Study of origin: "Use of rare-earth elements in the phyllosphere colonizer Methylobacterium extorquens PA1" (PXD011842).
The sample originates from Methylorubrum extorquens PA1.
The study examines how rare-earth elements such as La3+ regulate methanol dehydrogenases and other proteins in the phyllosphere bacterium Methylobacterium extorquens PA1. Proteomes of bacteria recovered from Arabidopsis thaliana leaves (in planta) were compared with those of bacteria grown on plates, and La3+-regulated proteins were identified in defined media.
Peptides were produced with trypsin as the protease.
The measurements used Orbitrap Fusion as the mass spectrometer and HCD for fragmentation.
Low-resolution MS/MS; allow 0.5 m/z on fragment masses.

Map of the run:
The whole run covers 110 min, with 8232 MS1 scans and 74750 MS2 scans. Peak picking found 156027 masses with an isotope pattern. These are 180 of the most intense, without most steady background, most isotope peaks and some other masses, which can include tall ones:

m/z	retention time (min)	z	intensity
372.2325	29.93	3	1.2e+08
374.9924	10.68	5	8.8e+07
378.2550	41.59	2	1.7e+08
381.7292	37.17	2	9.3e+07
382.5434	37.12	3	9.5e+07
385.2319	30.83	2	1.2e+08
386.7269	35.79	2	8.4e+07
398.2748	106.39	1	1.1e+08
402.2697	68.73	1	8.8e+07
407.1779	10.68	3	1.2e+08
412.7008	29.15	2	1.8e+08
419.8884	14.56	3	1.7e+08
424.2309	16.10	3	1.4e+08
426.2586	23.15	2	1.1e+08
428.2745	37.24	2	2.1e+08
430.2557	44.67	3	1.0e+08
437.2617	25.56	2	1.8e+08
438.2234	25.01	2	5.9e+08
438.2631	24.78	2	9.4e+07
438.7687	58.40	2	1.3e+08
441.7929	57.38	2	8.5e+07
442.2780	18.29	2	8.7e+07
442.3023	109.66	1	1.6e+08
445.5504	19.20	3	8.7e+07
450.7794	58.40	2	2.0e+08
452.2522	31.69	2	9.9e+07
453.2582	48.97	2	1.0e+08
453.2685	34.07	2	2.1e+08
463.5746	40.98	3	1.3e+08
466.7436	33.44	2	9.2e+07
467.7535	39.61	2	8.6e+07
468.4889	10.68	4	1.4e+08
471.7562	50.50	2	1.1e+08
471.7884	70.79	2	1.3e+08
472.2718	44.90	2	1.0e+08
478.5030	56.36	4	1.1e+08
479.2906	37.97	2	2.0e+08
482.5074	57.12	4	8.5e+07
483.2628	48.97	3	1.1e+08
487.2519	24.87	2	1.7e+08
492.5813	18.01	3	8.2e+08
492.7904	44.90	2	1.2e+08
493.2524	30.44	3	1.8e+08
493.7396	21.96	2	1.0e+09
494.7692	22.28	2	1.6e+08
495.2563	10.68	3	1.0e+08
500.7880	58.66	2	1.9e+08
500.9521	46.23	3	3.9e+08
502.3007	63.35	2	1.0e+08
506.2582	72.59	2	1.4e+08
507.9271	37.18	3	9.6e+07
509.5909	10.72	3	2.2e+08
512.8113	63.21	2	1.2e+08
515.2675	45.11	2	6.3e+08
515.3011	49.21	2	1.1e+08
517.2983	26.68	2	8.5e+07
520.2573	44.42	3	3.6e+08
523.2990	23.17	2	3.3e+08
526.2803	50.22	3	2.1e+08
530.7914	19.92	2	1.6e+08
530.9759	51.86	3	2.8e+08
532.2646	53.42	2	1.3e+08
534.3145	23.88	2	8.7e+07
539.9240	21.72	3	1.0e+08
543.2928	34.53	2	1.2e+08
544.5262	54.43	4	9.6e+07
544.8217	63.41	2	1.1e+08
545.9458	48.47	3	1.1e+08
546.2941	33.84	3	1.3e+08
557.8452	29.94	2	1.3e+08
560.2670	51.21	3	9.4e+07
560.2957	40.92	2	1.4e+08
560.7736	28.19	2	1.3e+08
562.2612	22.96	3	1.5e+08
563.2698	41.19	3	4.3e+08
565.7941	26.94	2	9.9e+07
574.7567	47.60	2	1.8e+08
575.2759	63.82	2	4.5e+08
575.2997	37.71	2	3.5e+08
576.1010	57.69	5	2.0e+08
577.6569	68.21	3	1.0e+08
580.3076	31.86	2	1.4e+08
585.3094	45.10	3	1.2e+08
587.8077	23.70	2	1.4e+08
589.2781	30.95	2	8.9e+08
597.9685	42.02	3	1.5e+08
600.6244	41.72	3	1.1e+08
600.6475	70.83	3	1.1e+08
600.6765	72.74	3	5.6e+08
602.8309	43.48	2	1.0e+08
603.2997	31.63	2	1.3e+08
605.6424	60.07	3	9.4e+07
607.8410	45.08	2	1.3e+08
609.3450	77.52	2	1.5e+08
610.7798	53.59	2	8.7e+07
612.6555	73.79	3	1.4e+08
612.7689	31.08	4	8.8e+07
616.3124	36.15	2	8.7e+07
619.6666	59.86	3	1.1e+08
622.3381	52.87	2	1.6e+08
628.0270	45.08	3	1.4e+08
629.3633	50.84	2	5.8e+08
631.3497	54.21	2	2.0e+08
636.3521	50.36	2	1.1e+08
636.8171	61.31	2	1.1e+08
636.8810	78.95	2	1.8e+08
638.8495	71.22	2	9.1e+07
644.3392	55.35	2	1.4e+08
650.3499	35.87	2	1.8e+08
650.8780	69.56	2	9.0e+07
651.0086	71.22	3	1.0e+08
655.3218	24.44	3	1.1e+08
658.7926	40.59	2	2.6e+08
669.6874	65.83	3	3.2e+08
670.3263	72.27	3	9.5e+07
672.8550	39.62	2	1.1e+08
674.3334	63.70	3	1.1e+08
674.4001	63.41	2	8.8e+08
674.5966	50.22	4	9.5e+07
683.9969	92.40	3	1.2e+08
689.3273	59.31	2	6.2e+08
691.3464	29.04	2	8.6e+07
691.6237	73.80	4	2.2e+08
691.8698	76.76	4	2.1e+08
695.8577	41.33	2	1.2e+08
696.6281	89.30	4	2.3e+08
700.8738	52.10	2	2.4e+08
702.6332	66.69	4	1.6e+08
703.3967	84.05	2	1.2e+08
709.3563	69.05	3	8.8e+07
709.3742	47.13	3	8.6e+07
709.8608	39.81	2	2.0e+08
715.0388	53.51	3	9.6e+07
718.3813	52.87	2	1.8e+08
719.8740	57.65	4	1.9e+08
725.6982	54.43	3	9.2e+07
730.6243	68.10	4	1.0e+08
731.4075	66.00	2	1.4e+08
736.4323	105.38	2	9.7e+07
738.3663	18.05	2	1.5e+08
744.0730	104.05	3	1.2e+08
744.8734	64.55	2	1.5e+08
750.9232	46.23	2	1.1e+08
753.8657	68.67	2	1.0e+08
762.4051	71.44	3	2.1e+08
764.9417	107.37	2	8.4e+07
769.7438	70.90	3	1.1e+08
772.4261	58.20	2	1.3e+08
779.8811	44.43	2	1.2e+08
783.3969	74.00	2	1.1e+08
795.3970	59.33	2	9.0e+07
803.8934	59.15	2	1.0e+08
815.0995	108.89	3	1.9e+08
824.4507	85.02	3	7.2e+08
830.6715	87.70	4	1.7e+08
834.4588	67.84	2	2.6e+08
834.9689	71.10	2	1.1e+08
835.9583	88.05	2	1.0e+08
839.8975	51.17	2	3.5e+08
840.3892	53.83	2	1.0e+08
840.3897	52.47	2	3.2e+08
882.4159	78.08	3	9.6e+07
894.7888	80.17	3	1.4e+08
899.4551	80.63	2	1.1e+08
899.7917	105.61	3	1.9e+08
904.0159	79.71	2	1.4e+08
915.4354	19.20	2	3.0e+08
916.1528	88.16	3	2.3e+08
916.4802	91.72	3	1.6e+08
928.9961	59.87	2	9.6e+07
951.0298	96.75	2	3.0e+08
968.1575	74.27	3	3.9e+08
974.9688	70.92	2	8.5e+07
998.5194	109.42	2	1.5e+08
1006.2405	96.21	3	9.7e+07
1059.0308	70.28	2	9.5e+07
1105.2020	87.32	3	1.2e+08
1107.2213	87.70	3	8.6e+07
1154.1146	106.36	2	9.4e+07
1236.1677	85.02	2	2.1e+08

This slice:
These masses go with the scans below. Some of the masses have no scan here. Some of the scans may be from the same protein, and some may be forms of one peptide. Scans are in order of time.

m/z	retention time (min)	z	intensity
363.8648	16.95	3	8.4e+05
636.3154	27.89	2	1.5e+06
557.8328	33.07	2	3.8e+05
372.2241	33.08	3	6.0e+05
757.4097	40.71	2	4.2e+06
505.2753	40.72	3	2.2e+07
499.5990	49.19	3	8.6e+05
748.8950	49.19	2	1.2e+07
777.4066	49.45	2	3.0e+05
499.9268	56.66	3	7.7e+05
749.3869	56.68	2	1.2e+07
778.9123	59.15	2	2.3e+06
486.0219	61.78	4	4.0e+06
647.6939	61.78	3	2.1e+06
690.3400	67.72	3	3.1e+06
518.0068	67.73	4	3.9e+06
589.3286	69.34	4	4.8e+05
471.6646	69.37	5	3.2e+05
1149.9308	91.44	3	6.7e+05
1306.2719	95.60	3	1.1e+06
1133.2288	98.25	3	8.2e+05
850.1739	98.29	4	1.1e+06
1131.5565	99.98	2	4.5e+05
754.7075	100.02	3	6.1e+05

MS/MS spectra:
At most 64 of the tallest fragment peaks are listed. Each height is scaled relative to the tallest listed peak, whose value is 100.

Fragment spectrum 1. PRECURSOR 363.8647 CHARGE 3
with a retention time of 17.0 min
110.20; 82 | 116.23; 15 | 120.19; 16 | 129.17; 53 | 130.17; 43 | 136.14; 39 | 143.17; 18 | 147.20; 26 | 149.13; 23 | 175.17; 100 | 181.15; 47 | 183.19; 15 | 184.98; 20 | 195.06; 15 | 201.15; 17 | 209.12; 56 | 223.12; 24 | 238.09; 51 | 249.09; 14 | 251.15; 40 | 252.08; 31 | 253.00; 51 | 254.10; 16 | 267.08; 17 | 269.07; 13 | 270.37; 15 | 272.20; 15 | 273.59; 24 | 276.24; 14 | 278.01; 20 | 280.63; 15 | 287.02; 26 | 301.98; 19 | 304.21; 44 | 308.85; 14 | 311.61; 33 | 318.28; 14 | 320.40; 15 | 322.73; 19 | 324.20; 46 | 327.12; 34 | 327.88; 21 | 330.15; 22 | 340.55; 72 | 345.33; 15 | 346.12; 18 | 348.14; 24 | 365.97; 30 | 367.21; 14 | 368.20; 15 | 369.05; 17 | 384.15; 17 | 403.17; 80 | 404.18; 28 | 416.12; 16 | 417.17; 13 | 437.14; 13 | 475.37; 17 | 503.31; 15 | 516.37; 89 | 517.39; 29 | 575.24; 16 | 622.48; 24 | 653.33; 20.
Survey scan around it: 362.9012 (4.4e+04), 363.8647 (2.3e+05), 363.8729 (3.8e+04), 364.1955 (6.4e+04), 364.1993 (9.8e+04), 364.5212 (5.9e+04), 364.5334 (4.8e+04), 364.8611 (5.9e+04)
Putative peptide: AHDLHLVER
Conf.: 99%
Assignments: 175.17 = y1; 304.21 = y2; 403.17 = y3; 516.37 = y4; 653.33 = y5; 327.12 = y5^2+; 340.55 = y8^3+; 209.12 = b2; 324.20 = b3; 181.15 = a2; 110.20 = H immonium; 404.18 = y3 isotope; 517.39 = y4 isotope

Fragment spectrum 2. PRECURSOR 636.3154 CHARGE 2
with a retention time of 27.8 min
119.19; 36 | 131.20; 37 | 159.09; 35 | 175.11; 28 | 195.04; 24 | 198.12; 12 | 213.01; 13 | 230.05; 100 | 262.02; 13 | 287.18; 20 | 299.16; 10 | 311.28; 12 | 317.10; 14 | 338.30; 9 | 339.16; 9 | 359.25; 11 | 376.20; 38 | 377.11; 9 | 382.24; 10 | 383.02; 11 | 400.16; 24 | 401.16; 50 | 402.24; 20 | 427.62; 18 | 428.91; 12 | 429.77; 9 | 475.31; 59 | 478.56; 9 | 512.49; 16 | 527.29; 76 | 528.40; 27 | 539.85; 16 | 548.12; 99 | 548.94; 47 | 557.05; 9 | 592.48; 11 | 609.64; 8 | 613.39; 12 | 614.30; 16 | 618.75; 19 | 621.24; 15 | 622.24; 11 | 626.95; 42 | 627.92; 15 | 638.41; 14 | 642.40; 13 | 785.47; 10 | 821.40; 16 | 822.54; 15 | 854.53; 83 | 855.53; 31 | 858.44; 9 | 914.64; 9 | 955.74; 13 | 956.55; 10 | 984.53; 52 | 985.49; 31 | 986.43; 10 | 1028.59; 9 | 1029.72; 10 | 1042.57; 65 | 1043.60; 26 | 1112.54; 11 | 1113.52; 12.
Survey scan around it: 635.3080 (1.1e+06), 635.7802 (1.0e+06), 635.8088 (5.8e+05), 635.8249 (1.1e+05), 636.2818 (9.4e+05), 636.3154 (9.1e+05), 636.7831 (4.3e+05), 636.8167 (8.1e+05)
Putative peptide: TQSTPDDPALAR
Conf.: 99%
Assignments: 175.11 = y1; 359.25 = y3; 527.29 = y5; 642.40 = y6; 854.53 = y8; 1042.57 = y10; 230.05 = b2; 317.10 = b3; 213.01 = b2-NH3; 299.16 = b3-H2O; 400.16 = b4-H2O; 401.16 = b4-NH3; 626.95 = p-H2O^2+; 528.40 = y5 isotope; 855.53 = y8 isotope; 1043.60 = y10 isotope

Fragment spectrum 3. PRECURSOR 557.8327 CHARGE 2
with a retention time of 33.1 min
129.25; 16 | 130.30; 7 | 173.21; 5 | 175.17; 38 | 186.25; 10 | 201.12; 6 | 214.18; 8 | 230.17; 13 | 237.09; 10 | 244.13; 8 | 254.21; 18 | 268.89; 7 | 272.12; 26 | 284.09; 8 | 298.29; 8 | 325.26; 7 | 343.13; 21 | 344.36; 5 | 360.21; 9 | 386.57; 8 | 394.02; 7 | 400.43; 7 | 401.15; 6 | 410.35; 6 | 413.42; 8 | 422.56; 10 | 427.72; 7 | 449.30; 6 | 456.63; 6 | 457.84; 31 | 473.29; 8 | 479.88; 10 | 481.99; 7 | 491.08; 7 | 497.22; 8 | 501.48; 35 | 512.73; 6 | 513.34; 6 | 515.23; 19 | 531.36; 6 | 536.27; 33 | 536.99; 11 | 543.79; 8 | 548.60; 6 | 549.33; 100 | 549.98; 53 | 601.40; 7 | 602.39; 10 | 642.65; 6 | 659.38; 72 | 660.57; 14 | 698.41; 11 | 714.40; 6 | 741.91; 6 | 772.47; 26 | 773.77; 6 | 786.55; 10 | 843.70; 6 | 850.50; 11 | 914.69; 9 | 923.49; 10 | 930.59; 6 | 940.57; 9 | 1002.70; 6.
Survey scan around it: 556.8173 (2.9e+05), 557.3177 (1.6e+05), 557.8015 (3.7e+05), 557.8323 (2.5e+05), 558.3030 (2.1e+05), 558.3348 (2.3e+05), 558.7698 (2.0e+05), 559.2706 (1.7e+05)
Putative peptide: LSAALGEIGKR
Conf.: 99%
Assignments: 175.17 = y1; 360.21 = y3; 473.29 = y4; 602.39 = y5; 659.38 = y6; 772.47 = y7; 422.56 = y8^2+; 914.69 = y9; 457.84 = y9^2+; 501.48 = y10^2+; 201.12 = b2; 272.12 = b3; 343.13 = b4; 513.34 = b6; 940.57 = b10; 254.21 = b3-H2O; 325.26 = b4-H2O; 923.49 = b10-NH3; 173.21 = a2; 244.13 = a3; 660.57 = y6 isotope

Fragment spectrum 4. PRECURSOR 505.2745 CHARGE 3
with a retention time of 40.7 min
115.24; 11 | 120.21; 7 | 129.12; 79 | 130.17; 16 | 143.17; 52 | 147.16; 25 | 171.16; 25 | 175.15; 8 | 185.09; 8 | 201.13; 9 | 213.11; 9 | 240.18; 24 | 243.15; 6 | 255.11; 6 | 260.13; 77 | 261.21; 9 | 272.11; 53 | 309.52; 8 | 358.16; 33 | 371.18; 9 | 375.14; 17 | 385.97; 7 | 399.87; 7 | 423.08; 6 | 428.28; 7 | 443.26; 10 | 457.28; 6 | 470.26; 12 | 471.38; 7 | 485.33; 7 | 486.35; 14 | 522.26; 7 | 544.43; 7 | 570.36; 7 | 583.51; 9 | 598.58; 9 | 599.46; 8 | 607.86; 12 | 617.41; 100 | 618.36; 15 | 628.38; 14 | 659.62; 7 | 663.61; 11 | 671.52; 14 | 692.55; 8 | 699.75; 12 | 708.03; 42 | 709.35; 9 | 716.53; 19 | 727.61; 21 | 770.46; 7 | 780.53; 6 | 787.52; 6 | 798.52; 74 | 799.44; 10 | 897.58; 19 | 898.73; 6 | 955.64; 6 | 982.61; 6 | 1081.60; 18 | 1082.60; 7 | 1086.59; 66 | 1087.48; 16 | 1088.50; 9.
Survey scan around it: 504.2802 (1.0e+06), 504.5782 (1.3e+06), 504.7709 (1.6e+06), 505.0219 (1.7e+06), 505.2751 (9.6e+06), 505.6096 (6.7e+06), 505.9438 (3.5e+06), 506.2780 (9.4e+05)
Putative peptide: VAEKPSDAVIEDIK
Conf.: 99%
Assignments: 147.16 = y1; 260.13 = y2; 375.14 = y3; 617.41 = y5; 309.52 = y5^2+; 716.53 = y6; 787.52 = y7; 1086.59 = y10; 607.86 = y11^2+; 708.03 = y13^2+; 171.16 = b2; 428.28 = b4; 798.52 = b8; 897.58 = b9; 570.36 = b11^2+; 129.12 = y1-H2O; 243.15 = y2-NH3; 663.61 = y12-H2O^2+; 709.35 = b7-H2O; 780.53 = b8-H2O; 143.17 = a2; 272.11 = a3; 486.35 = y4-H2O or y9-H2O^2+; 618.36 = y5 isotope; 799.44 = b8 isotope; 898.73 = b9 isotope; 1087.48 = y10 isotope

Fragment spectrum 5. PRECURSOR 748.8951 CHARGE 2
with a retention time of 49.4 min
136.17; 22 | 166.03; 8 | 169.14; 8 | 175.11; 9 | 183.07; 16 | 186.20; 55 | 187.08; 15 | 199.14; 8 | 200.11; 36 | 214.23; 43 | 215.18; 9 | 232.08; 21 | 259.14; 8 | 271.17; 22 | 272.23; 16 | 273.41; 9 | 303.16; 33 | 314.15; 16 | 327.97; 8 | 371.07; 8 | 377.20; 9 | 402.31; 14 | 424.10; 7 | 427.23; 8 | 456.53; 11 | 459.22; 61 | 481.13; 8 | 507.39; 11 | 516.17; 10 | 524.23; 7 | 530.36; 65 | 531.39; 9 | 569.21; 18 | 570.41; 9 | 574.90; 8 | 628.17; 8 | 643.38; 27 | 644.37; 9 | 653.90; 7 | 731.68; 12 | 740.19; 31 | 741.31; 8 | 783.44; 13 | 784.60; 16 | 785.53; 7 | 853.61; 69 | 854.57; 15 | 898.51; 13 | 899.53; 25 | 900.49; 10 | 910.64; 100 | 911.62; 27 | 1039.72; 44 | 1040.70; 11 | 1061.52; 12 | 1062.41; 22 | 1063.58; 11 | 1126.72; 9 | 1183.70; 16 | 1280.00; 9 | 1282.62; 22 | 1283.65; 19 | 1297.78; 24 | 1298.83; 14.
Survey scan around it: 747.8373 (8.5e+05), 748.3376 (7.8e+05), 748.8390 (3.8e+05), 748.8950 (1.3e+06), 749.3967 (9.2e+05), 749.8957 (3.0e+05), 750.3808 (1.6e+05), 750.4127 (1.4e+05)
Putative peptide: AQNGSEGPLLAGVAGR
Conf.: 99%
Assignments: 175.11 = y1; 232.08 = y2; 303.16 = y3; 402.31 = y4; 459.22 = y5; 530.36 = y6; 643.38 = y7; 853.61 = y9; 427.23 = y9^2+; 910.64 = y10; 1039.72 = y11; 1126.72 = y12; 1183.70 = y13; 1297.78 = y14; 200.11 = b2; 314.15 = b3; 371.07 = b4; 214.23 = y2-H2O; 183.07 = b2-NH3; 569.21 = b6-H2O; 740.19 = p-H2O^2+; 531.39 = y6 isotope; 854.57 = y9 isotope; 911.62 = y10 isotope; 1040.70 = y11 isotope; 1298.83 = y14 isotope

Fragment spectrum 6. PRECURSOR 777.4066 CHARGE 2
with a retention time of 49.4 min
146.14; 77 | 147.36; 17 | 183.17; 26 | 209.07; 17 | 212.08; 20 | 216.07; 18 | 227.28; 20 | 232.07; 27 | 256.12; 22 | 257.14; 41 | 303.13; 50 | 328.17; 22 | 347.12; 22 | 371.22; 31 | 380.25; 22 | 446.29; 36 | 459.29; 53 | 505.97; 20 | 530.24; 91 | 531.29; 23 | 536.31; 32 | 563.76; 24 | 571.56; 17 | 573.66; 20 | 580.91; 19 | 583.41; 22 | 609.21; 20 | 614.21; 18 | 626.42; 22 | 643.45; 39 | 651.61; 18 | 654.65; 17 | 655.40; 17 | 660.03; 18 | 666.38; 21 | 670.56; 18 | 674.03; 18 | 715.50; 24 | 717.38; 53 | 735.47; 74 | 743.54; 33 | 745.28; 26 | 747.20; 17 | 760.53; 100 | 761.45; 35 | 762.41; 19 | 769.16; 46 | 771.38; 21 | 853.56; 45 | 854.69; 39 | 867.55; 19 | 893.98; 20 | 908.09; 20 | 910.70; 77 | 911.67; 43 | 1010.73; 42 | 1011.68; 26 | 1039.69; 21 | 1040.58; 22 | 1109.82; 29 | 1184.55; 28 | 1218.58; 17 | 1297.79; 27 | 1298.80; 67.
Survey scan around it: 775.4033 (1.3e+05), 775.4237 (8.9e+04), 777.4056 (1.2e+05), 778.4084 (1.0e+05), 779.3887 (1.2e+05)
Against scan 5, this peptide measures about 57.02 Da heavier. Shared peaks include scan 5's y3, y5, y6, y7, y9, y10, y11 and y14. Shifted by that mass: scan 5's b2 to 257.14, b3 to 371.22.
Putative peptide: [Carbamidomethyl]-AQNGSEGPLLAGVAGR
Conf.: 70%
Assignments: 232.07 = y2; 303.13 = y3; 459.29 = y5; 530.24 = y6; 643.45 = y7; 853.56 = y9; 910.70 = y10; 1039.69 = y11; 563.76 = y12^2+; 1297.79 = y14; 257.14 = b2; 371.22 = b3; 626.42 = b6-H2O or y7-NH3; 531.29 = y6 isotope; 911.67 = y10 isotope

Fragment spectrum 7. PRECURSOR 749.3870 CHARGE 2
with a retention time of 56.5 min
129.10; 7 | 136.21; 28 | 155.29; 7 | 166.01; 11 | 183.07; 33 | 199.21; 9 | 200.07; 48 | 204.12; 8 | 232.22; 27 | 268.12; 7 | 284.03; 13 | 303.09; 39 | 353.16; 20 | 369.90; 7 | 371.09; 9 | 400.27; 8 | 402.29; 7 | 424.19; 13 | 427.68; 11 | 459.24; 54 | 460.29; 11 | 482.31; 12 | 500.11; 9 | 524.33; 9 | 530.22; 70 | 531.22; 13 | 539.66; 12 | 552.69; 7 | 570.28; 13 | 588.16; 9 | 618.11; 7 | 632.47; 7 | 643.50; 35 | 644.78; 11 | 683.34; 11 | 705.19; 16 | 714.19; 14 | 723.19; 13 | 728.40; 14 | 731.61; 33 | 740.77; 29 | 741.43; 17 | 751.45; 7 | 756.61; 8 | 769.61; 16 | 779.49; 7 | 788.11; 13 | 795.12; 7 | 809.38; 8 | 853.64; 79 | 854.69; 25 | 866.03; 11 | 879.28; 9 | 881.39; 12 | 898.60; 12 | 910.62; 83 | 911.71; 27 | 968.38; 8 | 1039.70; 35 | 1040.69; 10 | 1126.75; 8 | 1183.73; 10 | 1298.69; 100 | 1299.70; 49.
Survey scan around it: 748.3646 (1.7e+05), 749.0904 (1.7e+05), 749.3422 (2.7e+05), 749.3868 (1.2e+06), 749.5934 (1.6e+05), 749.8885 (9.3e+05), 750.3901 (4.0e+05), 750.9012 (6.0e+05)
Compared with scan 5, the neutral mass is about 0.98 Da heavier. Recurring here: scan 5's y6, y7, y9, y9^2+, y10, y11, y12 and y13.
Putative peptide: AQN[Deamidated]GSEGPLLAGVAGR
Conf.: 98%
Assignments: 232.22 = y2; 303.09 = y3; 402.29 = y4; 530.22 = y6; 643.50 = y7; 756.61 = y8; 853.64 = y9; 427.68 = y9^2+; 910.62 = y10; 1039.70 = y11; 1126.75 = y12; 1183.73 = y13; 1298.69 = y14; 714.19 = y15^2+; 200.07 = b2; 588.16 = b6; 968.38 = b10; 183.07 = b2-NH3; 570.28 = b6-H2O; 459.24 = y5 or b5; 740.77 = p-H2O^2+; 531.22 = y6 isotope; 854.69 = y9 isotope; 911.71 = y10 isotope; 1040.69 = y11 isotope; 1299.70 = y14 isotope

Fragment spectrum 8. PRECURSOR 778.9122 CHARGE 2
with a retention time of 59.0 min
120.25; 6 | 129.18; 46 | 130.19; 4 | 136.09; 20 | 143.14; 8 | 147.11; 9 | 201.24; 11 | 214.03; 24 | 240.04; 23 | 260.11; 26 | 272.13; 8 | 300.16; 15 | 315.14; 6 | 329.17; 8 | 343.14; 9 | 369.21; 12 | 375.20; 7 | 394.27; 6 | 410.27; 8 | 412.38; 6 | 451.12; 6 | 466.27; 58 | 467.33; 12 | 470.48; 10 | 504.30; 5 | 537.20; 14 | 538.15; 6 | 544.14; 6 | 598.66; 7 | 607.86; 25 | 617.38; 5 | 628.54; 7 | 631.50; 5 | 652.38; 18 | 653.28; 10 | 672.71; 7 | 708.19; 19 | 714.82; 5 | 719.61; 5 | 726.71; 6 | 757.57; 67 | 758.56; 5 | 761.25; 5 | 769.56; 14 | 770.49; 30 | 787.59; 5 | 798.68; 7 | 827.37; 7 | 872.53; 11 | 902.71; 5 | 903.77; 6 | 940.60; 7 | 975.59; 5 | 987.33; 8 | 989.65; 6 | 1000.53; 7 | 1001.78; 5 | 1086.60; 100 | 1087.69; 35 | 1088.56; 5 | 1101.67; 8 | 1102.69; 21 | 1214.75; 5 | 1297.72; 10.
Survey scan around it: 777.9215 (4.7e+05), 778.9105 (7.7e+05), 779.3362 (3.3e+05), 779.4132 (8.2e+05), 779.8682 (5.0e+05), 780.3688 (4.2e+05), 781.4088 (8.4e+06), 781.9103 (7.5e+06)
Compared with scan 4, this peptide measures about 43.01 Da heavier. Recurring here: scan 4's y1, y2, y3, y5, y7, y10, y11^2+ and y13^2+. Shifted by that mass: scan 4's b2 to 214.03, b9 to 940.60.
Putative peptide: [Carbamyl]-VAEKPSDAVIEDIK
Conf.: 85%
Assignments: 147.11 = y1; 260.11 = y2; 375.20 = y3; 504.30 = y4; 617.38 = y5; 787.59 = y7; 394.27 = y7^2+; 989.65 = y9; 1086.60 = y10; 1214.75 = y11; 607.86 = y11^2+; 708.19 = y13^2+; 143.14 = b1; 214.03 = b2; 343.14 = b3; 940.60 = b9; 1297.72 = b12; 129.18 = y1-H2O; 315.14 = a3; 1087.69 = y10 isotope

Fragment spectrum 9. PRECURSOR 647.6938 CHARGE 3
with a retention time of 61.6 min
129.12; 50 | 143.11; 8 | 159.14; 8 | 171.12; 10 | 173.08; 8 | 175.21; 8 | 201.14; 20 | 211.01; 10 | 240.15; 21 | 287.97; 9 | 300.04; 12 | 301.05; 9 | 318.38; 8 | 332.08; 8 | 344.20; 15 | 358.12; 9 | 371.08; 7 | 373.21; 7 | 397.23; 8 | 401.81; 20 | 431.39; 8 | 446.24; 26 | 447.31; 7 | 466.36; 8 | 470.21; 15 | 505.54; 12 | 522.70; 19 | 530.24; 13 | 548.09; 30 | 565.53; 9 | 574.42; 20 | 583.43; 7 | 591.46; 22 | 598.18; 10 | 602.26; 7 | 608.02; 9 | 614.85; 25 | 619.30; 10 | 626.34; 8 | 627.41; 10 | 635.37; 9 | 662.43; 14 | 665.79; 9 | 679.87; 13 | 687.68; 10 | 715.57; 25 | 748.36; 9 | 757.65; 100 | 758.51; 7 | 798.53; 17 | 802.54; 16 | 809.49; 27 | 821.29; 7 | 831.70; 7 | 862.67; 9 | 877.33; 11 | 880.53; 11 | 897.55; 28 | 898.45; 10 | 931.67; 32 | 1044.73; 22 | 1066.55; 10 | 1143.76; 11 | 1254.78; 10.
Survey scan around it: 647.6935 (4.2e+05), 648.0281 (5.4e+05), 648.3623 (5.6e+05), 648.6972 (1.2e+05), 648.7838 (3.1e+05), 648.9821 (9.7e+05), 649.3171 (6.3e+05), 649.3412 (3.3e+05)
Relative to scan 4, this peptide measures about 427.26 Da heavier. Recurring here: scan 4's b2, b8 and b9. Shifted by that mass: scan 4's y1 to 574.42 (y5 here), y2 to 687.68 (y6 here), y3 to 802.54 (y7 here), y5 to 1044.73 (y9 here), y6 to 1143.76 (y10 here).
Putative peptide: VAEKPSDAVIEDIKASLR
Conf.: 99%
Assignments: 175.21 = y1; 446.24 = y4; 574.42 = y5; 687.68 = y6; 802.54 = y7; 401.81 = y7^2+; 931.67 = y8; 466.36 = y8^2+; 1044.73 = y9; 1143.76 = y10; 608.02 = y11^2+; 665.79 = y12^2+; 757.65 = y14^2+; 548.09 = y15^3+; 614.85 = y17^3+; 171.12 = b2; 300.04 = b3; 798.53 = b8; 897.55 = b9; 1254.78 = b12; 143.11 = a2; 287.97 = y5^2+ or y2; 748.36 = b14^2+ or y14-H2O^2+; 447.31 = y4 isotope; 898.45 = b9 isotope

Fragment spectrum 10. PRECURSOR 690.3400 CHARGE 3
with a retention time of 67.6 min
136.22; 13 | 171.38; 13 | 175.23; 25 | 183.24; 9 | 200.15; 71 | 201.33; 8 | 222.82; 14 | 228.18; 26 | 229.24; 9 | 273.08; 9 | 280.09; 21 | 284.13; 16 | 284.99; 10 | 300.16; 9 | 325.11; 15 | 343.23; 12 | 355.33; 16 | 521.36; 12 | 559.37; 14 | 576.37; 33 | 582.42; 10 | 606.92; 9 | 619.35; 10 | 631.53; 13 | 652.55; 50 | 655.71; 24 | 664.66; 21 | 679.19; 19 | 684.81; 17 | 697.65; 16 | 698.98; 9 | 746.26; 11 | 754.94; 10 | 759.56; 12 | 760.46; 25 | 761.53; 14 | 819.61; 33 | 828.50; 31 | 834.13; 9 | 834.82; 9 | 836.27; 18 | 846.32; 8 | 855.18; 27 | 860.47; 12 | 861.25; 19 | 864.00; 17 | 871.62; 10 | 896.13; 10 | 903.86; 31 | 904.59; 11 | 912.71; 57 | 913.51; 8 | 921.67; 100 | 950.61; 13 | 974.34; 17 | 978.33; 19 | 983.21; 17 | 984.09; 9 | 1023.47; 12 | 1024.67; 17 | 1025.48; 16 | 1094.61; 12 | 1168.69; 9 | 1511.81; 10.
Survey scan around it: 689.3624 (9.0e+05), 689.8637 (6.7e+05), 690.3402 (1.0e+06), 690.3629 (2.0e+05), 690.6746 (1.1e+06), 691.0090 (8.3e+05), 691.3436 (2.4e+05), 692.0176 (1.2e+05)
Putative peptide: NLDAFDALYRESDDLRR
Conf.: 99%
Assignments: 175.23 = y1; 222.82 = y3^2+; 559.37 = y4; 697.65 = y11^2+; 754.94 = y12^2+; 828.50 = y13^2+; 864.00 = y14^2+; 576.37 = y14^3+; 921.67 = y15^2+; 978.33 = y16^2+; 652.55 = y16^3+; 228.18 = b2; 343.23 = b3; 860.47 = b8; 1023.47 = b9; 819.61 = y13-H2O^2+; 912.71 = y15-H2O^2+; 325.11 = b3-H2O; 200.15 = a2; 136.22 = Y immonium

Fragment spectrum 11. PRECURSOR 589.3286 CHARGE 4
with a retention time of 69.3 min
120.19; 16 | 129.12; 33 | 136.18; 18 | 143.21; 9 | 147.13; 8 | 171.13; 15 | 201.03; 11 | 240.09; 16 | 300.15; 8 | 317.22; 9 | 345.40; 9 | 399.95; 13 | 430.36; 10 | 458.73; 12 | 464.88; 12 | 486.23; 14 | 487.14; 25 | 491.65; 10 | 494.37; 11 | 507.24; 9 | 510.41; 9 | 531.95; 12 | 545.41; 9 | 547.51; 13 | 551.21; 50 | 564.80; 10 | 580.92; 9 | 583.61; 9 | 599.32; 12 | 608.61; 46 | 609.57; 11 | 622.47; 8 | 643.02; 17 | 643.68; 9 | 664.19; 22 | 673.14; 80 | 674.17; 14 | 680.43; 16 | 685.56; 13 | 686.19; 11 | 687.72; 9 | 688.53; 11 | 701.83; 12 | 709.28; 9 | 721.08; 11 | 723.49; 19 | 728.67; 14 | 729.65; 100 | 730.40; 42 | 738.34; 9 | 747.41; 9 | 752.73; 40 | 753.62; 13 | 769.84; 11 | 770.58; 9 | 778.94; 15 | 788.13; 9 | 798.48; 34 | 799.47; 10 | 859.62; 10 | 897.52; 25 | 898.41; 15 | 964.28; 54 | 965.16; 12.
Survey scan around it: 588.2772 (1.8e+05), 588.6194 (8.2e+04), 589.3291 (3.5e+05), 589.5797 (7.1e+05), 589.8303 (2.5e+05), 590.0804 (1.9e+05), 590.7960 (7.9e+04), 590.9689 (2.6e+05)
Compared with scan 9, the neutral mass is about 413.23 Da heavier. The peaks in common include scan 9's b2, b3, b8 and b9. Shifted by that mass, divided by the ion's charge: scan 9's y4 to 859.62 (y8 here), y7^2+ to 608.61 (y11^2+ here), y8^2+ to 673.14 (y12^2+ here), y14^2+ to 964.28 (y18^2+ here), y17^3+ to 752.73 (y21^3+ here).
Putative peptide: VAEKPSDAVIEDIKASLRDVAK
Conf.: 99%
Assignments: 147.13 = y1; 317.22 = y3; 859.62 = y8; 551.21 = y10^2+; 608.61 = y11^2+; 673.14 = y12^2+; 729.65 = y13^2+; 778.94 = y14^2+; 964.28 = y18^2+; 752.73 = y21^3+; 171.13 = b2; 300.15 = b3; 798.48 = b8; 897.52 = b9; 129.12 = y1-H2O; 507.24 = b5-H2O; 143.21 = a2; 799.47 = b8 isotope; 898.41 = b9 isotope

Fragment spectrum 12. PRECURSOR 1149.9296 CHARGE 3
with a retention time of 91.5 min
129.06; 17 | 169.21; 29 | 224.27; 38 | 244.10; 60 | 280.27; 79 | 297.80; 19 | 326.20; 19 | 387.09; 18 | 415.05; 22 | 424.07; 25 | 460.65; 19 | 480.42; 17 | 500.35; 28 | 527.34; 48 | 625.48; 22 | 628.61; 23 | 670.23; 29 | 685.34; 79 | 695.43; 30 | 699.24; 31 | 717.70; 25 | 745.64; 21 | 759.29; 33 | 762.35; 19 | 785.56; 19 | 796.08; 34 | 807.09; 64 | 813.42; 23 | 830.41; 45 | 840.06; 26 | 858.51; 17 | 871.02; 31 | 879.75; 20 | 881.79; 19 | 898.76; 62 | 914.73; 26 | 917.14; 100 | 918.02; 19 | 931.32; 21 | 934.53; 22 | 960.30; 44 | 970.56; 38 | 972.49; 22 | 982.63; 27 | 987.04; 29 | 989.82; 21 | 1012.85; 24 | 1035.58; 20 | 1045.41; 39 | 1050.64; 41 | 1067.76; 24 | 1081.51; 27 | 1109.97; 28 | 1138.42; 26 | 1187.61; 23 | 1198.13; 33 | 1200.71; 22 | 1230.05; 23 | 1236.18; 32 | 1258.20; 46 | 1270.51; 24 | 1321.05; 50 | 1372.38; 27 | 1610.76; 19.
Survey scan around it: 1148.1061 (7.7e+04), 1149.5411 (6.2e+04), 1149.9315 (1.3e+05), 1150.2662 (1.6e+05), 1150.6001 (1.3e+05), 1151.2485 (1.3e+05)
Putative peptide: unidentified

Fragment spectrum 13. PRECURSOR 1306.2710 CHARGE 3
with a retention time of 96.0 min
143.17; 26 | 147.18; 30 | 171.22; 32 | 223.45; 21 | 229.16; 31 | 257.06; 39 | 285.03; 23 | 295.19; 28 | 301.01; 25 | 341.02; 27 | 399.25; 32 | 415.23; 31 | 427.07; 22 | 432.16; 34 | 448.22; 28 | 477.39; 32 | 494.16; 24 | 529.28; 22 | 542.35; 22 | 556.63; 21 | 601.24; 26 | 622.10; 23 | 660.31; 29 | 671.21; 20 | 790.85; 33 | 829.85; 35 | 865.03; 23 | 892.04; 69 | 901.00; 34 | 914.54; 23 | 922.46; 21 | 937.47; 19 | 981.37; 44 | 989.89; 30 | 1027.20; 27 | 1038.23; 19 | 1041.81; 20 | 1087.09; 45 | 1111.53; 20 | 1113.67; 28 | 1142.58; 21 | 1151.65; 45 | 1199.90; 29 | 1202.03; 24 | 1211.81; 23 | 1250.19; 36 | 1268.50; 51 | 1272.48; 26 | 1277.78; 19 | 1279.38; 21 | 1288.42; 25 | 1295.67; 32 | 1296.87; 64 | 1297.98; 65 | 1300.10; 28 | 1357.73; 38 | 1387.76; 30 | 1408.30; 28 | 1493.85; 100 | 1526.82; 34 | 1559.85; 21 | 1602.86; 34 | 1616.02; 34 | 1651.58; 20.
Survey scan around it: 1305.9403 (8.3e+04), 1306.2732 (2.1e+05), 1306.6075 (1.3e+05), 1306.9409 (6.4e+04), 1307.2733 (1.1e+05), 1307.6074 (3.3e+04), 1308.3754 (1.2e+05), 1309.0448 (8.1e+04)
Putative peptide: no confident match

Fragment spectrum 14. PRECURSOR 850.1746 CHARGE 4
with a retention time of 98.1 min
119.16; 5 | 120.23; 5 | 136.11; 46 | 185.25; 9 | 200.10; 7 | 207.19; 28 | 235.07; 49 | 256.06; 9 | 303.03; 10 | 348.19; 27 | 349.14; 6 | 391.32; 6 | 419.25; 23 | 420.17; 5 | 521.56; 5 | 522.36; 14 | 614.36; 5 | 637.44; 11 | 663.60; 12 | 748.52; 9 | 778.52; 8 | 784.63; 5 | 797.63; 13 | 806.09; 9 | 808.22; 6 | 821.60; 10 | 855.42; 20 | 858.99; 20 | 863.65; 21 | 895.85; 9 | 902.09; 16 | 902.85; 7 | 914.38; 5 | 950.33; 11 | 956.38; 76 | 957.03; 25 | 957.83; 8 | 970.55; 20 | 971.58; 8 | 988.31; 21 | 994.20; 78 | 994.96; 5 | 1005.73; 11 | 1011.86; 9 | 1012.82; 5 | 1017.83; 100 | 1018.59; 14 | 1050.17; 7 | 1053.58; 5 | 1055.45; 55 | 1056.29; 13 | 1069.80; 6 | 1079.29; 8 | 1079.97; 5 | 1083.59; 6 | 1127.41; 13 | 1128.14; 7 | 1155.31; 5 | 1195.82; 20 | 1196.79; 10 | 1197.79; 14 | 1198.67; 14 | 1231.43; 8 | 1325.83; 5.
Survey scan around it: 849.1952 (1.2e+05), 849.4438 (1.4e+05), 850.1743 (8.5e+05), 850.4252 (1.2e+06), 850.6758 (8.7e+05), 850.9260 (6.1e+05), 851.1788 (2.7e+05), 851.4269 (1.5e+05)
Putative peptide: YALALYELAHDQGQVDDVAKNLDAFDALYR
Conf.: 99%
Assignments: 522.36 = y4; 637.44 = y5; 855.42 = y7; 970.55 = y8; 1083.59 = y9; 1325.83 = y11; 663.60 = y11^2+; 748.52 = y13^2+; 806.09 = y14^2+; 863.65 = y15^2+; 1005.73 = y18^2+; 1127.41 = y20^2+; 1195.82 = y21^2+; 797.63 = y21^3+; 1231.43 = y22^2+; 858.99 = y23^3+; 902.09 = y24^3+; 956.38 = y25^3+; 994.20 = y26^3+; 1017.83 = y27^3+; 1055.45 = y28^3+; 235.07 = b2; 348.19 = b3; 419.25 = b4; 207.19 = a2; 391.32 = a4; 136.11 = Y immonium; 420.17 = b4 isotope; 971.58 = y8 isotope

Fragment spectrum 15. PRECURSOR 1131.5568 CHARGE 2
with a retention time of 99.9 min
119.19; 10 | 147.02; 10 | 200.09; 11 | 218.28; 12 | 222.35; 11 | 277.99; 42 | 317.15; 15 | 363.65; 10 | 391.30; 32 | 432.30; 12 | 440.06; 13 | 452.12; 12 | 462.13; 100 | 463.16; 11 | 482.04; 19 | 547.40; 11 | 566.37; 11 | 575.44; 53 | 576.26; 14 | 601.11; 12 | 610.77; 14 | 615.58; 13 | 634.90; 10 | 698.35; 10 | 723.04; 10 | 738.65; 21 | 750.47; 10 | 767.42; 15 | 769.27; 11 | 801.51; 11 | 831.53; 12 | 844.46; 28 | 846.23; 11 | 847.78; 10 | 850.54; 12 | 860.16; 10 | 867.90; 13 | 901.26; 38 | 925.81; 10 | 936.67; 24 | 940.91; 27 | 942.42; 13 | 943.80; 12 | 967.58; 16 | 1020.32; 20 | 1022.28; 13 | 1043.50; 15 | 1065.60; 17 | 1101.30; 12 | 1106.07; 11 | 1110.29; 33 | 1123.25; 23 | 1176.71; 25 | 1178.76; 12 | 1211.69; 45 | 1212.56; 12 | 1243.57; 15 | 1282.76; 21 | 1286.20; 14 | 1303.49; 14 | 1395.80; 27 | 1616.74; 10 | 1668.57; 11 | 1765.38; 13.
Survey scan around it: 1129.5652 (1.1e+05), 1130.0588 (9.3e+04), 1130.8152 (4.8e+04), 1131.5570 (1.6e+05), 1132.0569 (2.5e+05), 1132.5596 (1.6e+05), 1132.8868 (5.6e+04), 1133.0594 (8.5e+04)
Putative peptide: [Carbamyl]-YALALYELAHDQGQVDDVAK
Conf.: 90%
Assignments: 147.02 = y1; 218.28 = y2; 317.15 = y3; 432.30 = y4; 547.40 = y5; 831.53 = y8; 1211.69 = y11; 1282.76 = y12; 1395.80 = y13; 698.35 = y13^2+; 844.46 = y15^2+; 901.26 = y16^2+; 936.67 = y17^2+; 277.99 = b2; 391.30 = b3; 462.13 = b4; 575.44 = b5; 738.65 = b6; 1616.74 = b14; 200.09 = y2-H2O; 463.16 = b4 isotope; 576.26 = b5 isotope; 1212.56 = y11 isotope

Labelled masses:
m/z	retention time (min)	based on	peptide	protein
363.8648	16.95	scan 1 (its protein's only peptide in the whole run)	AHDLHLVER	DUF938 domain-containing protein (A0AAX3WHZ4) (rests on one peptide)
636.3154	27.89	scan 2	TQSTPDDPALAR	DUF1285 domain-containing protein (A0AAX3WIZ1)
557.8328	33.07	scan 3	LSAALGEIGKR	DUF1285 domain-containing protein (A0AAX3WIZ1)
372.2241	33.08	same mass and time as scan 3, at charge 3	LSAALGEIGKR	DUF1285 domain-containing protein (A0AAX3WIZ1)
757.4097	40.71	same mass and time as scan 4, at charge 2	VAEKPSDAVIEDIK	atpH
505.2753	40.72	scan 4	VAEKPSDAVIEDIK	atpH
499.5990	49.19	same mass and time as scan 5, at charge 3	AQNGSEGPLLAGVAGR	atpH
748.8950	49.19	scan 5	AQNGSEGPLLAGVAGR	atpH
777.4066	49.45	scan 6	[Carbamidomethyl]-AQNGSEGPLLAGVAGR (uncertain)	atpH, if the peptide is right
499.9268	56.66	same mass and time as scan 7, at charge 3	AQN[Deamidated]GSEGPLLAGVAGR	atpH
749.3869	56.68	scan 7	AQN[Deamidated]GSEGPLLAGVAGR	atpH
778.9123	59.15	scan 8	[Carbamyl]-VAEKPSDAVIEDIK	atpH
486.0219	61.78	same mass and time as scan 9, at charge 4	VAEKPSDAVIEDIKASLR	atpH
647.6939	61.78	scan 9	VAEKPSDAVIEDIKASLR	atpH
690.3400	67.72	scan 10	NLDAFDALYRESDDLRR	atpH
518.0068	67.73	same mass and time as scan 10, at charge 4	NLDAFDALYRESDDLRR	atpH
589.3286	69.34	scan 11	VAEKPSDAVIEDIKASLRDVAK	atpH
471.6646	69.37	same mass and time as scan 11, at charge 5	VAEKPSDAVIEDIKASLRDVAK	atpH
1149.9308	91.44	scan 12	unknown	-
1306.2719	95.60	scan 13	unknown	-
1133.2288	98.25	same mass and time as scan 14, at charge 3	YALALYELAHDQGQVDDVAKNLDAFDALYR	atpH
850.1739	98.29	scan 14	YALALYELAHDQGQVDDVAKNLDAFDALYR	atpH
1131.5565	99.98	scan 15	[Carbamyl]-YALALYELAHDQGQVDDVAK	atpH
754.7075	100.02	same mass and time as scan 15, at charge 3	[Carbamyl]-YALALYELAHDQGQVDDVAK	atpH

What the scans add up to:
- Scans 2 and 3: 2 peptides of DUF1285 domain-containing protein (KEC54_08480, A0AAX3WIZ1, Methylorubrum extorquens). These scans cover residues 2-24 of its 193 residues.
- Scans 4, 5, 7, 8, 9, 10, 11, 14 and 15: 7 peptides of ATP synthase subunit delta (atpH, A9W2R4, Methylorubrum extorquens). These scans cover residues 2-54 and 123-144 of its 189 residues. Scan 6 may belong here too.